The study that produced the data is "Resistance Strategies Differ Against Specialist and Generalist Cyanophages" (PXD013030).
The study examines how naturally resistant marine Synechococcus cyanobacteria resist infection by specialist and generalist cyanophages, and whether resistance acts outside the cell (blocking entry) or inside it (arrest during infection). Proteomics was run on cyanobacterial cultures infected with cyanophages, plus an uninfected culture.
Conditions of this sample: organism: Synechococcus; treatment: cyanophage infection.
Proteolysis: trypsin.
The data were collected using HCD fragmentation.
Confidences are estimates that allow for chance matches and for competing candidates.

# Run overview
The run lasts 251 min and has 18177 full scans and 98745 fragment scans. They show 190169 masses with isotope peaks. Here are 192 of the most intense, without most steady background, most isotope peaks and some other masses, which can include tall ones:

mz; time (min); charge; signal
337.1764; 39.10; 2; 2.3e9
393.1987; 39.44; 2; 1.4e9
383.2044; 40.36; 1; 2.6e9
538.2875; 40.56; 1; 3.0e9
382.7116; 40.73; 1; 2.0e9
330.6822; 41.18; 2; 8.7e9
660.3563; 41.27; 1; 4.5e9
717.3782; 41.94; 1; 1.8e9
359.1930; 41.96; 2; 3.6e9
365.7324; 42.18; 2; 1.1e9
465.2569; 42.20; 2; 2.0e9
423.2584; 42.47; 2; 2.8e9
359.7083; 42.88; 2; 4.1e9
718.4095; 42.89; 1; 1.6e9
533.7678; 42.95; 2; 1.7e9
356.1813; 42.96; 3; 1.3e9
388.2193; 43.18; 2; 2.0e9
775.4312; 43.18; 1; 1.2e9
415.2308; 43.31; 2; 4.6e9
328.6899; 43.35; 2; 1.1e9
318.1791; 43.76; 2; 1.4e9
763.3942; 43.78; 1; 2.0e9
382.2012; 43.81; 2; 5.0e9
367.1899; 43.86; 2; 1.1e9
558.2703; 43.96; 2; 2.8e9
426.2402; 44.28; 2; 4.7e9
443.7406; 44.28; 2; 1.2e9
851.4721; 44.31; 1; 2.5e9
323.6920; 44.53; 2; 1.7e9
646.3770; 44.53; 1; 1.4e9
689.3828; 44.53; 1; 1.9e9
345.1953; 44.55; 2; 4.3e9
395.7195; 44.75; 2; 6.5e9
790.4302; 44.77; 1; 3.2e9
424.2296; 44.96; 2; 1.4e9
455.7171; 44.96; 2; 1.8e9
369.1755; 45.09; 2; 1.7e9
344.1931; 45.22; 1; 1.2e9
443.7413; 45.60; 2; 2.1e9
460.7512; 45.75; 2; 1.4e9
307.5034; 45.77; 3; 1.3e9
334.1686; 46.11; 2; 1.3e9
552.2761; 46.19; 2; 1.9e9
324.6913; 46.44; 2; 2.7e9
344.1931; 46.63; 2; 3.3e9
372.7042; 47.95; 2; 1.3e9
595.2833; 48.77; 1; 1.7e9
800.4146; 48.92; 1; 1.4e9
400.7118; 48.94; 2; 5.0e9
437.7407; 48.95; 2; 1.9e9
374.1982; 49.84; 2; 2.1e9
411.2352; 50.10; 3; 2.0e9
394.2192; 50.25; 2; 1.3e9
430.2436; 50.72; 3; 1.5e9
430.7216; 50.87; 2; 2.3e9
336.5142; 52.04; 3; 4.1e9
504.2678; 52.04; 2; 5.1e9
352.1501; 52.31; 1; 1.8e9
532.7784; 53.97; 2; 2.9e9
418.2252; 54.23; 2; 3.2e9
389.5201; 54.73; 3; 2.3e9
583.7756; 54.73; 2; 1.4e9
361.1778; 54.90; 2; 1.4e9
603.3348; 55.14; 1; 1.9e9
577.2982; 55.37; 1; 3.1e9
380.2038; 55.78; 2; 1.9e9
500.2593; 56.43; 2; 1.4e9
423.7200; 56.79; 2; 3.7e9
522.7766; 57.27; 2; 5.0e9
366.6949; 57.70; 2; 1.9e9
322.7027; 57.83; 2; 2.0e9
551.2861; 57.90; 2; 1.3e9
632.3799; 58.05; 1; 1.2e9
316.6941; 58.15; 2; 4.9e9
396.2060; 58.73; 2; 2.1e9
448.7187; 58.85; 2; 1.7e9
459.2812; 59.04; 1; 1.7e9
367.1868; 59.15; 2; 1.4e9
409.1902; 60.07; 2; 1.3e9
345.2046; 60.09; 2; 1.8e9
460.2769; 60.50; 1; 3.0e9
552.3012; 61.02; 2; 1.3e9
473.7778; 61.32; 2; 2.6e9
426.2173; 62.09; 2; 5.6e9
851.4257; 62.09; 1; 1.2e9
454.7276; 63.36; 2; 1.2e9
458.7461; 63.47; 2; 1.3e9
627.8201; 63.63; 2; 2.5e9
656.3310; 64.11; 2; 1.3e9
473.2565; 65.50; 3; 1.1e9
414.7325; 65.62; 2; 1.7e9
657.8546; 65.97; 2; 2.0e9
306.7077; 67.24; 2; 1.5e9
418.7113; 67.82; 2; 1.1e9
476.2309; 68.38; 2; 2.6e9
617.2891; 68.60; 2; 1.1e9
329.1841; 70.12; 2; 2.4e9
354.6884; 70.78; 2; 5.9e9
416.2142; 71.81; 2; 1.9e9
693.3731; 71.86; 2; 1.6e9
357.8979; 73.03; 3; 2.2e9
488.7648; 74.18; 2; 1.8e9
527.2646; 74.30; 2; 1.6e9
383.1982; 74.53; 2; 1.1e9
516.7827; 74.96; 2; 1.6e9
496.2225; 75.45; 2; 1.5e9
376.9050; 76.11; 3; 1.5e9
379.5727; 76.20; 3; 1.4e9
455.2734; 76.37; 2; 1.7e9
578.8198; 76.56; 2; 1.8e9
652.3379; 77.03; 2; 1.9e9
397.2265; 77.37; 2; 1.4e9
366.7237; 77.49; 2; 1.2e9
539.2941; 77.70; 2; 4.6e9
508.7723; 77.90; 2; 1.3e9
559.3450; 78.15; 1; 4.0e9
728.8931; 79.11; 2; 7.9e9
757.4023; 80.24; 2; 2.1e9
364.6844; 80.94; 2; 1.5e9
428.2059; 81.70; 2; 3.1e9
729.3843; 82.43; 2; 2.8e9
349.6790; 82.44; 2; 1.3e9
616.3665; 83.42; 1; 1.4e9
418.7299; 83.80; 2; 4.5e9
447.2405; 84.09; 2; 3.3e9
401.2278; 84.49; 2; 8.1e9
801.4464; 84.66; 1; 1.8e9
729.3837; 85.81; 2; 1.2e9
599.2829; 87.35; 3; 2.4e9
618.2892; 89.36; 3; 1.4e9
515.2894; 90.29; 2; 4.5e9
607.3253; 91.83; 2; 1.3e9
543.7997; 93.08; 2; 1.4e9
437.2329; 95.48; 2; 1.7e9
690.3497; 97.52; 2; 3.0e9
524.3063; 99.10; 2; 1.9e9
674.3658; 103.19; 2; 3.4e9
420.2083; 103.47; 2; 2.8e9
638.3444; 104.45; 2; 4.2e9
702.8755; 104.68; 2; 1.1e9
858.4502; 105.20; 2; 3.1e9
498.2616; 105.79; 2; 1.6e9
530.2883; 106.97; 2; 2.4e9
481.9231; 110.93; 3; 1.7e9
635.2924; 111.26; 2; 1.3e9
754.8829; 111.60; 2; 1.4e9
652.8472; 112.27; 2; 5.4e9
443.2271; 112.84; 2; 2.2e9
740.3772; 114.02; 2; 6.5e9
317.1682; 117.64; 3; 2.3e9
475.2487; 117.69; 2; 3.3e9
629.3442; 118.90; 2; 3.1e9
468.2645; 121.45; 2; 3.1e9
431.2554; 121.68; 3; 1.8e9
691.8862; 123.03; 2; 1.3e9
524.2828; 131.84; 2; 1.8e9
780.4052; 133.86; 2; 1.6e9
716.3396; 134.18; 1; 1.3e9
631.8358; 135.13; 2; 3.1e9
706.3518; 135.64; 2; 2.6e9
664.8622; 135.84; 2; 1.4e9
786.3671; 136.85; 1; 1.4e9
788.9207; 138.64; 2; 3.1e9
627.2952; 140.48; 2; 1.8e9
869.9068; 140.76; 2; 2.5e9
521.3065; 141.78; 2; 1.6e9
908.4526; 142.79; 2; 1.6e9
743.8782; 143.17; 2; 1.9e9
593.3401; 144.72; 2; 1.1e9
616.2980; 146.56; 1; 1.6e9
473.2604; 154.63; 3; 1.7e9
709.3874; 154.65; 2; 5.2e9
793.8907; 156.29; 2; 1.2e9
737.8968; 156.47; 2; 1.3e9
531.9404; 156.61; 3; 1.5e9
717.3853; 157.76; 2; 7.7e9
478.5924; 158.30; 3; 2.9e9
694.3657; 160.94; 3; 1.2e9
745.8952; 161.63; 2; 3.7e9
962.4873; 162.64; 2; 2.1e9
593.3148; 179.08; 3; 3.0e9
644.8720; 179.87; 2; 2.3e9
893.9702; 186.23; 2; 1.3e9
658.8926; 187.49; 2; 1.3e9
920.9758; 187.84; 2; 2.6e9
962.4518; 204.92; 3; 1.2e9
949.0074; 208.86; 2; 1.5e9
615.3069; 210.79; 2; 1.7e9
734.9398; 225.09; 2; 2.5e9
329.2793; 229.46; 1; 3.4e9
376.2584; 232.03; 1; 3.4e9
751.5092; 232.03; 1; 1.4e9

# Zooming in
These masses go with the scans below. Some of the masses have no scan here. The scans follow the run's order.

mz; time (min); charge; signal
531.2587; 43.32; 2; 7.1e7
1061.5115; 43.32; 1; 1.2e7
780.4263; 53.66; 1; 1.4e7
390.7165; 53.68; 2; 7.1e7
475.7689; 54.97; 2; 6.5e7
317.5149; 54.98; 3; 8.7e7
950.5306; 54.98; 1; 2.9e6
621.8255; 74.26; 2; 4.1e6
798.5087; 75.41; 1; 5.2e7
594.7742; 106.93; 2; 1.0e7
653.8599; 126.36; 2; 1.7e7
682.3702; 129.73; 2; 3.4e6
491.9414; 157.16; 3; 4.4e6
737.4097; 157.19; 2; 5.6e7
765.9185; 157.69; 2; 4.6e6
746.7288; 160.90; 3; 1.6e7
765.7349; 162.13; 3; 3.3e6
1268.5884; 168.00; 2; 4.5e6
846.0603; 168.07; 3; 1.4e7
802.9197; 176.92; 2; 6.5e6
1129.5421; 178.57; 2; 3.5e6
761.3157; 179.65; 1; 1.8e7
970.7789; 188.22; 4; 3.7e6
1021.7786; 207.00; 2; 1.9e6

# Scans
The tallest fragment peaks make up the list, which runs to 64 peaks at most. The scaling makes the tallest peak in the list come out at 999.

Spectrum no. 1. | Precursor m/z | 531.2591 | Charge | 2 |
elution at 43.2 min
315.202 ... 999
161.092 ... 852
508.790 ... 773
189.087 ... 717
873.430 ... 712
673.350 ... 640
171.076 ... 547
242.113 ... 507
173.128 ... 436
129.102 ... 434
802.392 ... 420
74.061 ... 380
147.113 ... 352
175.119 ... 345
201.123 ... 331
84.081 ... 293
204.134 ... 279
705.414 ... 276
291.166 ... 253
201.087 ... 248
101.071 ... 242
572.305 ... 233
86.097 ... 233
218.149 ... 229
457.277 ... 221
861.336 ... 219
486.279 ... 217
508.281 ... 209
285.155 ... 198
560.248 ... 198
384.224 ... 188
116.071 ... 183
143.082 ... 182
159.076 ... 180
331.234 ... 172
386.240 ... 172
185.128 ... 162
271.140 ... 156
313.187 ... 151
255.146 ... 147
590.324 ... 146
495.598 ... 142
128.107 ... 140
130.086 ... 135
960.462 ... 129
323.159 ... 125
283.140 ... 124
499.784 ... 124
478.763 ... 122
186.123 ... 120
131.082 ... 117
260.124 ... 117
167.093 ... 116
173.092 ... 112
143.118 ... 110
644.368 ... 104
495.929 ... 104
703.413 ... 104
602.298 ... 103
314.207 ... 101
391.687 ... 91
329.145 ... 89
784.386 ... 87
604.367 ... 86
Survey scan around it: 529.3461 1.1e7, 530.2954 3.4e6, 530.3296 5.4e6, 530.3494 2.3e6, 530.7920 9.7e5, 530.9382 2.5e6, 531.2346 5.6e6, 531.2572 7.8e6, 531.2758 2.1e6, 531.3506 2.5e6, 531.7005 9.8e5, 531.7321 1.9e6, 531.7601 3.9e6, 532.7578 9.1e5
Fragment ions:
147.113,y1 +K
218.149,y2 +A
315.202,y3 +P
386.240,y4 +A
457.277,y5 +A
572.305,y6 +D
673.350,y7 +T
802.392,y8 +E
873.430,y9 +A
960.462,y10 +S
189.087,b2 +TS
260.124,b3 +A
129.102,y1-H2O
130.086,y1-NH3
201.123,y2-NH3
784.386,y8-H2O
171.076,b2-H2O
242.113,b3-H2O
74.061,a1
161.092,a2
131.082,int(SA-CO)
143.082,int(AA)
159.076,int(SA)
173.092,int(AE-CO)
201.087,int(AE)
84.081,immonium K-NH3
Call: TSAETDAAPAK [0.99]

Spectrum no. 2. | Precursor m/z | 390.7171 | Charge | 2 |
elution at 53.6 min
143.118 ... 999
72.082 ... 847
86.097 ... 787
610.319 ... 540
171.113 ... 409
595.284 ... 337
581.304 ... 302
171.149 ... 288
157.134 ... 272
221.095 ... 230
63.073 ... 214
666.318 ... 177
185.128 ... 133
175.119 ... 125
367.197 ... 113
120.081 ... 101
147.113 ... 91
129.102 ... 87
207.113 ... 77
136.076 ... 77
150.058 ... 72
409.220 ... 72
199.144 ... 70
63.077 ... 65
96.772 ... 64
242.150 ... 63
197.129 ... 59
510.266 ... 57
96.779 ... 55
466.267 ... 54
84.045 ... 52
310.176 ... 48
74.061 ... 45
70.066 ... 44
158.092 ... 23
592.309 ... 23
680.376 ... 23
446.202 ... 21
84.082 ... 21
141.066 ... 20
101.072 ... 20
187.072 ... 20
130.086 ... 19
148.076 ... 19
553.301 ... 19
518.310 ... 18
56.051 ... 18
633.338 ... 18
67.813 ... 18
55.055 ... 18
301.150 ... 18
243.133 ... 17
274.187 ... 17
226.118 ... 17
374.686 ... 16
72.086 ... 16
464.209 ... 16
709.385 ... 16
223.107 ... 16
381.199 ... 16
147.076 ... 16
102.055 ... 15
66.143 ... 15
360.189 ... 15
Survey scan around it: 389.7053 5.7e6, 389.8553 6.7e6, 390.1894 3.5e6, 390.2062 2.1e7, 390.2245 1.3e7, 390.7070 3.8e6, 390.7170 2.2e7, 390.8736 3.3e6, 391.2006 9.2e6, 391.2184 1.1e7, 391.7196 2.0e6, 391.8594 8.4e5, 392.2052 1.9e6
Fragment ions:
147.113,y1 +K
310.176,y2 +Y
367.197,y3 +G
466.267,y4 +V
553.301,y5 +S
610.319,y6 +G
709.385,y7 +V
171.113,b2 +AV
129.102,y1-H2O
130.086,y1-NH3
592.309,y6-H2O
143.118,a2
301.150,int(GSVG)
72.082,immonium V
84.082,immonium K-NH3
136.076,immonium Y
Call: AVGSVGYK [0.99]

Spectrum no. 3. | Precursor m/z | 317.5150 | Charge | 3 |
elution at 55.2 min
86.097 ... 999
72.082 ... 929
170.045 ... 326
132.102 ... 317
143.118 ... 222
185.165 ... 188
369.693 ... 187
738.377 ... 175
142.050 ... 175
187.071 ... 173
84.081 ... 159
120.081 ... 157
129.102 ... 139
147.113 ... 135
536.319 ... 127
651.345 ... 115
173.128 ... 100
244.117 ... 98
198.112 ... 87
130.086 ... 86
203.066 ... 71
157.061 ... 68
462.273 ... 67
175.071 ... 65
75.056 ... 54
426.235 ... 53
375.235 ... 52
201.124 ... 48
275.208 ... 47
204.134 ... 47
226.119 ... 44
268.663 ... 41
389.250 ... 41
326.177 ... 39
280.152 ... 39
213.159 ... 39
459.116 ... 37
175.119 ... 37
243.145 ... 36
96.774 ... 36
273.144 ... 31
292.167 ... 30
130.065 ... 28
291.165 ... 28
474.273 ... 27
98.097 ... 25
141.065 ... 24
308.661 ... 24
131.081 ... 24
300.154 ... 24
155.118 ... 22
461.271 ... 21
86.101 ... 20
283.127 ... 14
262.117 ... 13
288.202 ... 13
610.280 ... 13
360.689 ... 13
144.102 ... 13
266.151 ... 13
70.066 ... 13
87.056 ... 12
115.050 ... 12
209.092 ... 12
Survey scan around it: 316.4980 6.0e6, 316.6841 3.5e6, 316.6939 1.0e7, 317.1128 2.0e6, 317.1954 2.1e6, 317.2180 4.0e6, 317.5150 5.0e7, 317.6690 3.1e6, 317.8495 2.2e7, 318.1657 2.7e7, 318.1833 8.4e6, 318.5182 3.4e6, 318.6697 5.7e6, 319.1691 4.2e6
Fragment ions:
147.113,y1 +K
275.208,y2 +K
389.250,y3 +N
536.319,y4 +F
268.663,y4^2
651.345,y5 +D
326.177,y5^2
738.377,y6 +S
369.693,y6^2
426.235,y7^2 +L
213.159,b2 +VL
129.102,y1-H2O
130.086,y1-NH3
360.689,y6-H2O^2
185.165,a2
173.128,int(LS-CO)
175.071,int(SD-CO)
201.124,int(LS)
203.066,int(SD)
243.145,int(NK)
262.117,int(FN)
72.082,immonium V
84.081,immonium K-NH3
86.097,immonium L/I
87.056,immonium N
120.081,immonium F
Call: VLSDFNKK [0.99]

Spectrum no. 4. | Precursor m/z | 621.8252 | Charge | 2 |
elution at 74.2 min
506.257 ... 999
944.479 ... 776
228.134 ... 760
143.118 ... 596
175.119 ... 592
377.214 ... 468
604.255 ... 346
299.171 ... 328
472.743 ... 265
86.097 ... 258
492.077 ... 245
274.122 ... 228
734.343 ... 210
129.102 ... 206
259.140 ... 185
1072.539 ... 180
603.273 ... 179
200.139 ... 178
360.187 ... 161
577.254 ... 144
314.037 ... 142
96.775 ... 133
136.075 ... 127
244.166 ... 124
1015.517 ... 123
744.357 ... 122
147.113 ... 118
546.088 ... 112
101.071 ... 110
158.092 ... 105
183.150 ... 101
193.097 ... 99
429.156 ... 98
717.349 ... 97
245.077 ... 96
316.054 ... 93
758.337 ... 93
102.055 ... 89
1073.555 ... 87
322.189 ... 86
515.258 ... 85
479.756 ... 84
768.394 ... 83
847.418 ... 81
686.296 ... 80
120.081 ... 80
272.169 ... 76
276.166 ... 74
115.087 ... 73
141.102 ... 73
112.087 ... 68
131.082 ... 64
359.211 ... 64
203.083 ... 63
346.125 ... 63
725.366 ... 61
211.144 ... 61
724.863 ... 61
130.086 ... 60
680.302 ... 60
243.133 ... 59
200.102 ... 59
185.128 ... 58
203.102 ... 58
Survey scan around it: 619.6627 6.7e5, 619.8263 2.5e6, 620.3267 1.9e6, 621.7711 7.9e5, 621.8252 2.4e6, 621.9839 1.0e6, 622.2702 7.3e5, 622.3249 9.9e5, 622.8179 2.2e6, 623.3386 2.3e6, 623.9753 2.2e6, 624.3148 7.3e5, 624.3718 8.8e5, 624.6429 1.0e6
Fragment ions:
175.119,y1 +R
734.343,y6
944.479,y8 +PL
472.743,y8^2
1015.517,y9 +A
1072.539,y10 +G
228.134,b2 +(cam)-IG
299.171,b3 +A
158.092,y1-NH3
143.118,a1
200.139,a2
183.150,int(PL-CO)
211.144,int(PL)
86.097,immonium L/I
101.071,immonium Q
102.055,immonium E
112.087,immonium R-NH3
Call: (cam)-IGAPLTESNQR [0.85]

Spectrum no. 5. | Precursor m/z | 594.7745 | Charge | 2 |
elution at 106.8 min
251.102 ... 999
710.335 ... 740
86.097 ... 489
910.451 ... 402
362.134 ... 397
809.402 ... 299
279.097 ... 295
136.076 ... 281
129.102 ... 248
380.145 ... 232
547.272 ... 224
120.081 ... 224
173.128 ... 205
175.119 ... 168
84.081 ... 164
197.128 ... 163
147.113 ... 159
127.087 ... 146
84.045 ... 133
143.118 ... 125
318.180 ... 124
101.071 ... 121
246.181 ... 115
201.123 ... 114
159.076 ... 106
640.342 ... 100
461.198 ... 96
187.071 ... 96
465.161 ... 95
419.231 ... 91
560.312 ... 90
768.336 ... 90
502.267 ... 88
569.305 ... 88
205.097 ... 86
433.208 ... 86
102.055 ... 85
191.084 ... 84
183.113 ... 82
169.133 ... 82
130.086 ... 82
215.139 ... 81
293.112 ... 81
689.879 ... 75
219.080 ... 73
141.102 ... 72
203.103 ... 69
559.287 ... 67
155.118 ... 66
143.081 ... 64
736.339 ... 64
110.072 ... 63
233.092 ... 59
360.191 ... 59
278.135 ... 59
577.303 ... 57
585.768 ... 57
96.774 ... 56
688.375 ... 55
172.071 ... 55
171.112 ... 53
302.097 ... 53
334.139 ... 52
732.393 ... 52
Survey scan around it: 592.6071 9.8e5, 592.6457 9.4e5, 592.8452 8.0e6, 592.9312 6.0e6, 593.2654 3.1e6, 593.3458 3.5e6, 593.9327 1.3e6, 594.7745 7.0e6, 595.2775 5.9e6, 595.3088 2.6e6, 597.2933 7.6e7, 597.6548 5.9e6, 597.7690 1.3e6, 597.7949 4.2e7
Fragment ions:
147.113,y1 +K
246.181,y2 +V
547.272,y5 +GDE
710.335,y6 +Y
809.402,y7 +V
910.451,y8 +T
279.097,b2 +DY
380.145,b3 +T
129.102,y1-H2O
130.086,y1-NH3
362.134,b3-H2O
461.198,b4-H2O
251.102,a2
585.768,parent-H2O^2
173.128,int(TV-CO)
183.113,int(TV-H2O)
201.123,int(TV)
302.097,int(GDE)
465.161,int(YGDE)
84.045,immonium E-H2O
84.081,immonium K-NH3
102.055,immonium E
136.076,immonium Y
Call: DYTVYGDEVK [0.99]

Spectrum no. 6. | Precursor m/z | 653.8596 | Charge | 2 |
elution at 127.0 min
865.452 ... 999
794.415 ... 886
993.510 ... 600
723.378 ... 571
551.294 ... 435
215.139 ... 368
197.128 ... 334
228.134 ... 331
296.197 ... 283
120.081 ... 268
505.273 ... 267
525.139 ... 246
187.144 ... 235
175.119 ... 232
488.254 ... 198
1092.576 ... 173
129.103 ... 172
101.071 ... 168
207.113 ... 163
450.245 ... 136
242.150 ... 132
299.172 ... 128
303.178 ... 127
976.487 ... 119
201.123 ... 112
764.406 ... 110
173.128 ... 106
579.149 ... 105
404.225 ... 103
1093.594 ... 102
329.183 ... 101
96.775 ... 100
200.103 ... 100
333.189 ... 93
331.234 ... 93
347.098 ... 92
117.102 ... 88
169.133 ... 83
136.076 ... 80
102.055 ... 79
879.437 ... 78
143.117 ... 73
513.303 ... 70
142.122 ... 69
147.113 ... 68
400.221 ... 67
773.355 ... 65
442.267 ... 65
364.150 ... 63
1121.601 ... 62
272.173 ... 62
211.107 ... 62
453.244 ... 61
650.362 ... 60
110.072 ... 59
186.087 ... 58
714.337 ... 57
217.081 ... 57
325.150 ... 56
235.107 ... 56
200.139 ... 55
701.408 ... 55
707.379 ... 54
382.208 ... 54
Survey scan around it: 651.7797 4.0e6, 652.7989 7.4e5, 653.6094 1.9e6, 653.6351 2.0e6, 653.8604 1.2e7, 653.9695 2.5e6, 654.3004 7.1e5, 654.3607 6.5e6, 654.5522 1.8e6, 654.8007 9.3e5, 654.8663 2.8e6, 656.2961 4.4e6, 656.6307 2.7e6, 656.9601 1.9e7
Fragment ions:
175.119,y1 +R
333.189,y3 +SA
404.225,y4 +A
505.273,y5 +T
723.378,y7 +AF
794.415,y8 +A
865.452,y9 +A
993.510,y10 +Q
1092.576,y11 +V
215.139,b2 +LT
442.267,b4 +VQ
513.303,b5 +A
976.487,y10-NH3
197.128,b2-H2O
296.197,b3-H2O
187.144,a2
173.128,int(TV-CO)
200.103,int(QA)
200.139,int(VQ-CO)
201.123,int(TV)
228.134,int(VQ)
299.172,int(VQA)
329.183,int(TVQ)
400.221,int(TVQA)
101.071,immonium Q
120.081,immonium F
Call: LTVQAAAFTASAR [0.99]

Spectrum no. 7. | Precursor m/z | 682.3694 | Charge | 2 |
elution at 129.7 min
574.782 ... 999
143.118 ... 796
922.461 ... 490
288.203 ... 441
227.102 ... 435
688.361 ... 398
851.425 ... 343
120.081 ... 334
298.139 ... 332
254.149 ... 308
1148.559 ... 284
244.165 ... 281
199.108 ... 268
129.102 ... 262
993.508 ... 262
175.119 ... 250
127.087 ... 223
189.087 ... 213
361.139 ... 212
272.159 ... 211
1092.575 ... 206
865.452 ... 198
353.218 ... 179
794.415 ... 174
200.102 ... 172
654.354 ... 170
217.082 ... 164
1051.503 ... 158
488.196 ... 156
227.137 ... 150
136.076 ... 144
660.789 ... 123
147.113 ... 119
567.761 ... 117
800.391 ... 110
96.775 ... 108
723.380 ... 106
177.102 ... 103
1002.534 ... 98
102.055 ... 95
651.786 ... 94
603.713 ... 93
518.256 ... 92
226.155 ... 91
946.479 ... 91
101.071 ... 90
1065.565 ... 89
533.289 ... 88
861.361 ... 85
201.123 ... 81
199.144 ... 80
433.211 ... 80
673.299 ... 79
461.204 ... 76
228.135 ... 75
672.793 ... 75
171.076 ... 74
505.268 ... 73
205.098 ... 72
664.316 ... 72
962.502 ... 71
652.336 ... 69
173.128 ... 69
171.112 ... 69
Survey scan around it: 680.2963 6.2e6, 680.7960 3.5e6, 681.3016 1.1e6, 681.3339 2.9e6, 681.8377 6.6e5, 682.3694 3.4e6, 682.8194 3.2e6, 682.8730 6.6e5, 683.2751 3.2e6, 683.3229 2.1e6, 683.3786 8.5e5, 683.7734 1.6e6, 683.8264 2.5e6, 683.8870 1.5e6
Compared with scan 6, this peptide measures about 57.02 Da heavier. Recurring here: scan 6's y1, y5, y7, y8, y9, y10 and y11. Shifted by that mass: that scan's b2 to 272.159.
Fragment ions:
175.119,y1 +R
505.268,y5
652.336,y6 +F
723.380,y7 +A
794.415,y8 +A
865.452,y9 +A
993.508,y10 +Q
1092.575,y11 +V
171.112,b1 +(cam)-L
272.159,b2 +T
254.149,b2-H2O
353.218,b3-H2O
143.118,a1
244.165,a2
101.071,immonium Q
120.081,immonium F
Call: (cam)-LTVQAAAFTASAR [0.80]

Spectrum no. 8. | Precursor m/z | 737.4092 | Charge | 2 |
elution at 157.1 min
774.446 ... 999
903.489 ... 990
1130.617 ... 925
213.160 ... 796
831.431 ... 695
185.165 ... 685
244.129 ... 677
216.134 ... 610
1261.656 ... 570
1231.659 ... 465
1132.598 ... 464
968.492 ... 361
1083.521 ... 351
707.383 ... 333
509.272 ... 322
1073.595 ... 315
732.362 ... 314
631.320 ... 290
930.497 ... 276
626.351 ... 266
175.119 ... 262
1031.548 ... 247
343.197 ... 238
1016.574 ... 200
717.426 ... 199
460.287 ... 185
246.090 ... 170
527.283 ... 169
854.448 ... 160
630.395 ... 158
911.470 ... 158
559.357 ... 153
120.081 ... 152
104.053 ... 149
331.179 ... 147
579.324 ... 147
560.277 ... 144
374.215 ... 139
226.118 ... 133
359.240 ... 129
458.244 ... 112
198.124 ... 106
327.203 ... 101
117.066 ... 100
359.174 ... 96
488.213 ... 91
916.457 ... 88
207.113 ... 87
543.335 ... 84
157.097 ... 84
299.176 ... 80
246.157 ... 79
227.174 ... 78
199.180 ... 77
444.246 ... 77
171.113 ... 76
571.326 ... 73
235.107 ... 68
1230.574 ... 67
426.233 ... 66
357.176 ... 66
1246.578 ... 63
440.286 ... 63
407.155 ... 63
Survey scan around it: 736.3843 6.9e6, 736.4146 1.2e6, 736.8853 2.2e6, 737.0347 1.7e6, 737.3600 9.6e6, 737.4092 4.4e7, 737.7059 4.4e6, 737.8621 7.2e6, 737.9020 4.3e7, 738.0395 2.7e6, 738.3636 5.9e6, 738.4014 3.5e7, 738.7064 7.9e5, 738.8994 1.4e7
Fragment ions:
175.119,y1 +R
359.240,y3 +AI
460.287,y4 +T
559.357,y5 +V
630.395,y6 +A
717.426,y7 +S
774.446,y8 +G
903.489,y9 +E
1016.574,y10 +L
1073.595,y11 +G
1130.617,y12 +G
1261.656,y13 +M
213.160,b2 +VL
458.244,b5 +MGG
571.326,b6 +L
185.165,a2
543.335,a6
171.113,int(GL)
246.090,int(MGG)
343.197,int(AVTA)
357.176,int(GGLE)
359.174,int(LMGG)
104.053,immonium M
Call: VLMGGLEGSAVTAIR [0.99]

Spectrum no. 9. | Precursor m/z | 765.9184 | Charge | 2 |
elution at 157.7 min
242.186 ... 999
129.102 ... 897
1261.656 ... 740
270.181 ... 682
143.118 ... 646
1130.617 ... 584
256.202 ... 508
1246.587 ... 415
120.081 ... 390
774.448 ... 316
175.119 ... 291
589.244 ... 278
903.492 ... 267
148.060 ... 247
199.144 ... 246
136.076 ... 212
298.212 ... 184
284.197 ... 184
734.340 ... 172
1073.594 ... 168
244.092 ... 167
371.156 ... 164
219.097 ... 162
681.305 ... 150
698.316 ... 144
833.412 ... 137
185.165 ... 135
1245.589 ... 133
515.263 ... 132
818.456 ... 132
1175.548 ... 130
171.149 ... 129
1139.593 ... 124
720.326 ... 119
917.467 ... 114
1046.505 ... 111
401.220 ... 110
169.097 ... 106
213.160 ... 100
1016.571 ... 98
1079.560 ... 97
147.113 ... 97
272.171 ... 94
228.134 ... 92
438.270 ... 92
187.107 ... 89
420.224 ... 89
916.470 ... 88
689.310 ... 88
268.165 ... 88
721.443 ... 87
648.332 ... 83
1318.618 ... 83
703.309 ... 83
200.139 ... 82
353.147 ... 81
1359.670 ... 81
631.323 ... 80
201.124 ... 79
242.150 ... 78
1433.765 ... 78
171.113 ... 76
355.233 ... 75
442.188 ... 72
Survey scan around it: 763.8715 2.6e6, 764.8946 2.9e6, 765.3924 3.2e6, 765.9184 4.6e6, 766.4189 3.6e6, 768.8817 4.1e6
Compared with scan 8, this peptide measures about 57.02 Da heavier. Recurring here: scan 8's y1, y8, y9, y10, y11, y12 and y13. Moved by the same mass: that scan's b2 to 270.181, b5 to 515.263.
Fragment ions:
175.119,y1 +R
774.448,y8
903.492,y9 +E
1016.571,y10 +L
1073.594,y11 +G
1130.617,y12 +G
1261.656,y13 +M
270.181,b2 +(cam)-VL
401.220,b3 +M
515.263,b5 +GG
129.102,a1
242.186,a2
143.118,int(GL-CO)
171.113,int(GL)
201.124,int(VT)
228.134,int(GGL)
Call: (cam)-VLMGGLEGSAVTAIR [0.65]

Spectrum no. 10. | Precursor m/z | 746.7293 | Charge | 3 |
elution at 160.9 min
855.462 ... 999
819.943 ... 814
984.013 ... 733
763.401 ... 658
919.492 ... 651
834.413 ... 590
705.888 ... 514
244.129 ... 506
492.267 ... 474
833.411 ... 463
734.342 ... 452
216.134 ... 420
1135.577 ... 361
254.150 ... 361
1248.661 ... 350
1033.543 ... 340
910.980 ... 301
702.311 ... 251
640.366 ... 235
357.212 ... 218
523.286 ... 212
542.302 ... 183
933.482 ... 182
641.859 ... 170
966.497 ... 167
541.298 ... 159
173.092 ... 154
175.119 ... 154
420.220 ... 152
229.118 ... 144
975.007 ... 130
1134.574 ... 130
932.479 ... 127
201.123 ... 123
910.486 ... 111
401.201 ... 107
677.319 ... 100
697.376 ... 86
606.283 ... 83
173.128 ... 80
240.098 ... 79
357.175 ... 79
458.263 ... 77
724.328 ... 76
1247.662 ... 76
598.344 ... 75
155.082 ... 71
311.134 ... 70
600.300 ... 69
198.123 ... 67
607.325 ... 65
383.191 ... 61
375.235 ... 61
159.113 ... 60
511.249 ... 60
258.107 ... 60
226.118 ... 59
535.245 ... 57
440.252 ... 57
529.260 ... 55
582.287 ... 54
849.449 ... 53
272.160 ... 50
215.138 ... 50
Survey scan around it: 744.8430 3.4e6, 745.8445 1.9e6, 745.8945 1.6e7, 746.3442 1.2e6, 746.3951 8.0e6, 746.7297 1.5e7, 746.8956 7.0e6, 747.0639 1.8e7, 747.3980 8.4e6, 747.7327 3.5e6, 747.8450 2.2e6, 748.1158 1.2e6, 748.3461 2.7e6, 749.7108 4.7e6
Fragment ions:
175.119,y1 +R
375.235,y3 +SL
492.267,y8^2
598.344,y10^2 +LV
641.859,y11^2 +S
705.888,y12^2 +Q
763.401,y13^2 +D
819.943,y14^2 +L
855.462,y15^2 +A
919.492,y16^2 +Q
984.013,y17^2 +E
1033.543,y18^2 +V
173.092,b2 +AT
272.160,b3 +V
401.201,b4 +E
529.260,b5 +Q
600.300,b6 +A
932.479,b17^2
244.129,y4-NH3^2
966.497,y8-NH3
697.376,y12-NH3^2
910.486,y16-H2O^2
910.980,y16-NH3^2
975.007,y17-H2O^2
155.082,b2-H2O
254.150,b3-H2O
383.191,b4-H2O
511.249,b5-H2O
582.287,b6-H2O
173.128,int(TV-CO)
201.123,int(TV)
229.118,int(VE)
240.098,int(EQ-H2O)
258.107,int(EQ)
357.175,int(VEQ)
Call: ATVEQALDQSLVPERPESLR [0.99]

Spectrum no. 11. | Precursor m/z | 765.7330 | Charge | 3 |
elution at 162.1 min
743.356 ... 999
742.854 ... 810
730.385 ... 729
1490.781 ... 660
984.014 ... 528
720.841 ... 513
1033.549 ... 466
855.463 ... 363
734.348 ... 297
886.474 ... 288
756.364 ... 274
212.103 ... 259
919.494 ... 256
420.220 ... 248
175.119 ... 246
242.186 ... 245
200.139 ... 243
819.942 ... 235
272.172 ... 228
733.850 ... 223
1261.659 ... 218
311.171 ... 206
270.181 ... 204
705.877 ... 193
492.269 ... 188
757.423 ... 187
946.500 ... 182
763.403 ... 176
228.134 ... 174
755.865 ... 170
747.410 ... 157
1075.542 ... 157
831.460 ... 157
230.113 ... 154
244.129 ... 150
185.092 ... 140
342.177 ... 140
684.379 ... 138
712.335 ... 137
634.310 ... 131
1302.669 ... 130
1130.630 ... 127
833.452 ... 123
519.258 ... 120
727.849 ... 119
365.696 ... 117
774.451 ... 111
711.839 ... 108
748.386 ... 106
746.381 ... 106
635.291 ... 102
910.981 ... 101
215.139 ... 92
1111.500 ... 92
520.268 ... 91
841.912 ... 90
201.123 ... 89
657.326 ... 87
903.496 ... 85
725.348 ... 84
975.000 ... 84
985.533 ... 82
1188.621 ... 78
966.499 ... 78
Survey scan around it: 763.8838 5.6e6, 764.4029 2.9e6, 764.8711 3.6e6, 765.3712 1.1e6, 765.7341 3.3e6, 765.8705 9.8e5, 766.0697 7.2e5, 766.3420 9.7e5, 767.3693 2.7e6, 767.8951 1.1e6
Fragment ions:
175.119,y1 +R
757.423,y6
886.474,y7 +E
492.269,y8^2 +P
763.403,y13^2
819.942,y14^2 +L
855.463,y15^2 +A
919.494,y16^2 +Q
984.014,y17^2 +E
1033.549,y18^2 +V
230.113,b2 +(cam)-AT
657.326,b6
244.129,y4-NH3^2
966.499,y8-NH3
910.981,y16-NH3^2
975.000,y17-H2O^2
212.103,b2-H2O
311.171,b3-H2O
Call: (cam)-ATVEQALDQSLVPERPESLR [0.50]

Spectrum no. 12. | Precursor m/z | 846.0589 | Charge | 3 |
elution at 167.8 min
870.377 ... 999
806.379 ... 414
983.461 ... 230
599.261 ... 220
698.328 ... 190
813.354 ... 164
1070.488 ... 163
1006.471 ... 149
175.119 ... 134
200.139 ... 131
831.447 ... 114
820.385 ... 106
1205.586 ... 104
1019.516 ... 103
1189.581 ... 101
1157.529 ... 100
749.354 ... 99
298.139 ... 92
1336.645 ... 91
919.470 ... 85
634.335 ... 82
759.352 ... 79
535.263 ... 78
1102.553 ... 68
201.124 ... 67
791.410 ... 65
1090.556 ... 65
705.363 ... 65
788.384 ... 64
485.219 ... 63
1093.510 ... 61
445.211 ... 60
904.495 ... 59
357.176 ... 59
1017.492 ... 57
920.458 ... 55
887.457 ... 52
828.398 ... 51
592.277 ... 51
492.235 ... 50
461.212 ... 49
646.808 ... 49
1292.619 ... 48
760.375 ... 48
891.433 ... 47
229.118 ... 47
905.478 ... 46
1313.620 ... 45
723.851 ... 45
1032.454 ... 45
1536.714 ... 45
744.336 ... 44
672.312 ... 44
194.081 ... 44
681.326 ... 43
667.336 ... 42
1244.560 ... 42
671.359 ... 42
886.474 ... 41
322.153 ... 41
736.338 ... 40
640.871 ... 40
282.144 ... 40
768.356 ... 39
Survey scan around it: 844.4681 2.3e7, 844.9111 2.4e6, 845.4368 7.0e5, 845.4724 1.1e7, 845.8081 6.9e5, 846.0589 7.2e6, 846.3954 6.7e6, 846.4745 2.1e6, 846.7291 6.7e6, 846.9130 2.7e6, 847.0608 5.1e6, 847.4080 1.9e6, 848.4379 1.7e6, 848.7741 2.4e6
Fragment ions:
175.119,y1 +R
322.153,y2 +M(ox)
485.219,y3 +Y
599.261,y4 +N
698.328,y5 +V
813.354,y6 +D
870.377,y7 +G
983.461,y8 +L
492.235,y8^2
1070.488,y9 +S
1157.529,y10 +S
1244.560,y11 +S
200.139,b2 +AK
791.410,b7
904.495,b8 +L
1019.516,b9 +D
1090.556,b10 +A
1205.586,b11 +D
1292.619,b12 +S
646.808,b12^2
535.263,y4-CH4SO
634.335,y5-CH4SO
749.354,y6-CH4SO
806.379,y7-CH4SO
886.474,b8-H2O
887.457,b8-NH3
681.326,b13-H2O^2
768.356,b15-H2O^2
201.124,int(SL)
298.139,int(PAE)
445.211,int(PAEF)
592.277,int(PAEFF)
705.363,int(PAEFFL)
Call: AKPAEFFLDADSSSSLGDVNYM(ox)R [0.99]
Probably co-isolated: DLQFSSQVEVVDGNR, charge 2, m/z 846.91; its peaks: b2 229.118, b3 357.176, y4 461.212, y7 788.384, y10 1102.553, y11 1189.581, y12 1336.645

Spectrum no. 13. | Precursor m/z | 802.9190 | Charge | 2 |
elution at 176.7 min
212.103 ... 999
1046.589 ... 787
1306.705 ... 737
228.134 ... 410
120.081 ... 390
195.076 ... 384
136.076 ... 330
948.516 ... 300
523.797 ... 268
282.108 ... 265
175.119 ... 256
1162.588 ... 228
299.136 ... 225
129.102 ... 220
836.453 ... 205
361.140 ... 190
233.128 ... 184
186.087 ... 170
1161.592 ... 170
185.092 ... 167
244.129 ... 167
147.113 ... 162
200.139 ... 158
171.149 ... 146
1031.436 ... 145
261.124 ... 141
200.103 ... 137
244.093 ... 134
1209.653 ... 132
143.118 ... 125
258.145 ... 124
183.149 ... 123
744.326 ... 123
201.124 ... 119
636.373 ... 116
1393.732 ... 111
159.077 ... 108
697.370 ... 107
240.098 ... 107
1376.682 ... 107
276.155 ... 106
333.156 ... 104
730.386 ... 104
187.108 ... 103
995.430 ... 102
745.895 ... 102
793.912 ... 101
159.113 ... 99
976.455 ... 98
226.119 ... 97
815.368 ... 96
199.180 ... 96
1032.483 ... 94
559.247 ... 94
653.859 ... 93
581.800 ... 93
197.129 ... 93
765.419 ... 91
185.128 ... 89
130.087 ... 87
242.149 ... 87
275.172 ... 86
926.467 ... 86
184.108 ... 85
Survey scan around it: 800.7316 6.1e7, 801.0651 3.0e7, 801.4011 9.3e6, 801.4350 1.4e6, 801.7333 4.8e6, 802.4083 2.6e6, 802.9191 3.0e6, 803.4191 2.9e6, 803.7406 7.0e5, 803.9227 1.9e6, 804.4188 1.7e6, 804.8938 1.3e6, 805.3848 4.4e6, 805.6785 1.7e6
Fragment ions:
147.113,y1 +K
275.172,y2 +Q
636.373,y5 +TFL
765.419,y6 +E
836.453,y7 +A
1046.589,y9 +PI
523.797,y9^2
1209.653,y10 +Y
1306.705,y11 +P
653.859,y11^2
1393.732,y12 +S
697.370,y12^2
745.895,y13^2 +P
212.103,b2 +NP
299.136,b3 +S
559.247,b5 +PY
129.102,y1-H2O
130.087,y1-NH3
258.145,y2-NH3
195.076,b2-NH3
282.108,b3-NH3
184.108,a2
793.912,parent-H2O^2
185.092,int(PS)
185.128,int(IA)
233.128,int(PY-CO)
242.149,int(LQ)
261.124,int(PY)
120.081,immonium F
136.076,immonium Y
Call: NPSPYPIAETFLQK [0.99]

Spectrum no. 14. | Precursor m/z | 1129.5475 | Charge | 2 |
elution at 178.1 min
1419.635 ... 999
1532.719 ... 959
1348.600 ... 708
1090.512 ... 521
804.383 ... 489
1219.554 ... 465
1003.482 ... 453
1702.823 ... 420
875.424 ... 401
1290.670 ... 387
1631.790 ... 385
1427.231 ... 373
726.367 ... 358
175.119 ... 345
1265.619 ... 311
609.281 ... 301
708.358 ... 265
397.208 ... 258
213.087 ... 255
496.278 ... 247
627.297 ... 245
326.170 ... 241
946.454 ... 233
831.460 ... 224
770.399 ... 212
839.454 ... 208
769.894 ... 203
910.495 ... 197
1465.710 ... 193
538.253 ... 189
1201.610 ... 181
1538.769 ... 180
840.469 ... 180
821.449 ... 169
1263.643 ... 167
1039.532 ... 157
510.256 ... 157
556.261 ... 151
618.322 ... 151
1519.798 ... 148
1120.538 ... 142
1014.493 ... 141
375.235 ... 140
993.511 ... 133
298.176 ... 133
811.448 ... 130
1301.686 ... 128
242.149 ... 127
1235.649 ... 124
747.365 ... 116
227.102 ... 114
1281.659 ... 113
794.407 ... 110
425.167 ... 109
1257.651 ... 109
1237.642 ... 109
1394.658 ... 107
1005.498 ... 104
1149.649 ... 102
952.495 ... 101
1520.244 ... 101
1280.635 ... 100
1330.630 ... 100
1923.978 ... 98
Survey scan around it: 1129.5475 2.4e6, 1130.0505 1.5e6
Fragment ions:
175.119,y1 +R
375.235,y3 +SL
618.322,y5 +QD
747.365,y6 +E
804.383,y7 +G
875.424,y8 +A
946.454,y9 +A
1003.482,y10 +G
1090.512,y11 +S
1219.554,y12 +E
1348.600,y13 +E
1419.635,y14 +A
1532.719,y15 +L
1631.790,y16 +V
1702.823,y17 +A
1014.493,y20^2 +PDI
556.261,b5
627.297,b6 +A
726.367,b7 +V
839.454,b8 +L
910.495,b9 +A
1039.532,b10 +E
1005.498,y20-H2O^2
213.087,b2-H2O
425.167,b4-H2O
538.253,b5-H2O
708.358,b7-H2O
821.449,b8-H2O
1120.538,parent-H2O^2
326.170,int(PDI)
397.208,int(PDIA)
496.278,int(PDIAV)
Call: ETPDIAVLAEESGAAGEQDSLR [0.99]

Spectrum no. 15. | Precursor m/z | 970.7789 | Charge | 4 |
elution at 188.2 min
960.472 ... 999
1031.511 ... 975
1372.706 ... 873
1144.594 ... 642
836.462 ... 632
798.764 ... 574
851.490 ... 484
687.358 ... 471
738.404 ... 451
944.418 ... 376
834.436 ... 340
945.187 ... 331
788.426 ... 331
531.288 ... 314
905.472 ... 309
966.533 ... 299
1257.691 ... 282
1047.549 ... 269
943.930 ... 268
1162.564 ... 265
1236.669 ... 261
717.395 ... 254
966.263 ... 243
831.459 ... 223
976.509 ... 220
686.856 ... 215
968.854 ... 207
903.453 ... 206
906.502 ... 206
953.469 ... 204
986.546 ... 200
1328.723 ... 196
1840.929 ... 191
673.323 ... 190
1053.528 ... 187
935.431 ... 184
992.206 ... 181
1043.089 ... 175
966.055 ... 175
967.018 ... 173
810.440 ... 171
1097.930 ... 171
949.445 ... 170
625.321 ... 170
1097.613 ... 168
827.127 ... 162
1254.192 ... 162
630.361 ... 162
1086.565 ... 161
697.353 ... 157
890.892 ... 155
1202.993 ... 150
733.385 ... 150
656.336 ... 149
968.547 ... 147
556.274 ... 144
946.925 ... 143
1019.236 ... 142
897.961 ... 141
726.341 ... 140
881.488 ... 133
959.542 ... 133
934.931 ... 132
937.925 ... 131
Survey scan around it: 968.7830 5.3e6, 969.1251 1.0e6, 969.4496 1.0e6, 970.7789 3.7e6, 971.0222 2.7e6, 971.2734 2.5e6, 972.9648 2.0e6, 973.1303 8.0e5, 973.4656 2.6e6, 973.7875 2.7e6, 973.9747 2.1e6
Fragment ions:
733.385,y7
834.436,y8 +T
905.472,y9 +A
976.509,y10 +A
1047.549,y11 +A
1162.564,y12 +D
1372.706,y14 +PI
686.856,y14^2
897.961,y18^2
1236.669,y25^2
1097.613,y32^3
726.341,b7
1053.528,b10 +VVE
810.440,b15^2
986.546,b19^2
1043.089,b20^2 +L
798.764,b23^3 +HGD
1254.192,b24^2 +L
836.462,b24^3
906.502,b26^3 +PI
992.206,b29^3 +DAA
1086.565,y22-NH3^2
966.263,parent-NH3^4
687.358,y14^2 isotope
Call: ATTSDLHVVETRPLVAPALLHGDLPIDAAATETVASAR picked at isotope +1 [0.90]

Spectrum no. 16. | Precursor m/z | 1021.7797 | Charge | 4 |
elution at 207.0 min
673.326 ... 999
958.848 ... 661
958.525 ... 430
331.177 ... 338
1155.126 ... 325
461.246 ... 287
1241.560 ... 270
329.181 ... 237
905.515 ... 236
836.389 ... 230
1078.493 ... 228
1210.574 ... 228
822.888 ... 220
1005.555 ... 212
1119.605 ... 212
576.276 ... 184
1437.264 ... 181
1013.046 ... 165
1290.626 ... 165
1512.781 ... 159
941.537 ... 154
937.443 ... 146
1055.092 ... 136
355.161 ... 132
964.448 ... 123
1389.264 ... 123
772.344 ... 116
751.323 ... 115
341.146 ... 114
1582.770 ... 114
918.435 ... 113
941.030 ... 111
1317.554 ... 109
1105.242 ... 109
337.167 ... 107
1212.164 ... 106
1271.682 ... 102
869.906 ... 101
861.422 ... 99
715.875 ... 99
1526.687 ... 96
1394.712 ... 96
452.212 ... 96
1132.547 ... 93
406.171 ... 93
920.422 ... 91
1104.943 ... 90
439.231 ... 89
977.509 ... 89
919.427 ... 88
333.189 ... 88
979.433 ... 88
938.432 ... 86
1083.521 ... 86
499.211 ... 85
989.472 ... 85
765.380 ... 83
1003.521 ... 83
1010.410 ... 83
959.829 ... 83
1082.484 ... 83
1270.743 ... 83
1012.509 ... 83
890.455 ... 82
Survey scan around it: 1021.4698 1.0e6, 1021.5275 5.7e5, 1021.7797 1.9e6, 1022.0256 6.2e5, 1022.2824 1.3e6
Fragment ions:
905.515,y16^2
941.030,y17^2 +A
1005.555,y18^2 +E
1055.092,y19^2 +V
1119.605,y20^2 +E
1155.126,y21^2 +A
1437.264,y26^2
958.525,y26^3
772.344,b8
1210.574,b12
329.181,int(QVT)
341.146,int(PNE)
355.161,int(PEQ)
439.231,int(PVNQ)
941.537,y17^2 isotope
Call: SSVPNEASPVNQPPEQIAEVEAPVVEVKDQVAEQVTLR picked at isotope +1 [0.60]

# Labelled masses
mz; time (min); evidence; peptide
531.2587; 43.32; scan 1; TSAETDAAPAK
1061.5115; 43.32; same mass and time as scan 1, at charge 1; TSAETDAAPAK
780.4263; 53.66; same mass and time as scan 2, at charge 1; AVGSVGYK
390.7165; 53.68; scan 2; AVGSVGYK
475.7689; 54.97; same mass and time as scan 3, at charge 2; VLSDFNKK
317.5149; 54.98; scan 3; VLSDFNKK
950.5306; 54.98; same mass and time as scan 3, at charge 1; VLSDFNKK
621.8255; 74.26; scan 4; (cam)-IGAPLTESNQR
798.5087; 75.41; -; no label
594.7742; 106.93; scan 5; DYTVYGDEVK
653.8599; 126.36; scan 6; LTVQAAAFTASAR
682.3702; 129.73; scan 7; (cam)-LTVQAAAFTASAR (uncertain)
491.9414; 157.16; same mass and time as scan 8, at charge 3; VLMGGLEGSAVTAIR
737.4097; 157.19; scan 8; VLMGGLEGSAVTAIR
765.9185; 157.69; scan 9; (cam)-VLMGGLEGSAVTAIR (uncertain)
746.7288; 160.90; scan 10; ATVEQALDQSLVPERPESLR
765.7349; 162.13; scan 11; (cam)-ATVEQALDQSLVPERPESLR (only a guess)
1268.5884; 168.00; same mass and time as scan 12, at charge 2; AKPAEFFLDADSSSSLGDVNYM(ox)R
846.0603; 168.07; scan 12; AKPAEFFLDADSSSSLGDVNYM(ox)R
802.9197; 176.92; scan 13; NPSPYPIAETFLQK
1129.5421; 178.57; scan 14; ETPDIAVLAEESGAAGEQDSLR
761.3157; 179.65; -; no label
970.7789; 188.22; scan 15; ATTSDLHVVETRPLVAPALLHGDLPIDAAATETVASAR picked at isotope +1
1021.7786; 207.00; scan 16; SSVPNEASPVNQPPEQIAEVEAPVVEVKDQVAEQVTLR picked at isotope +1 (uncertain)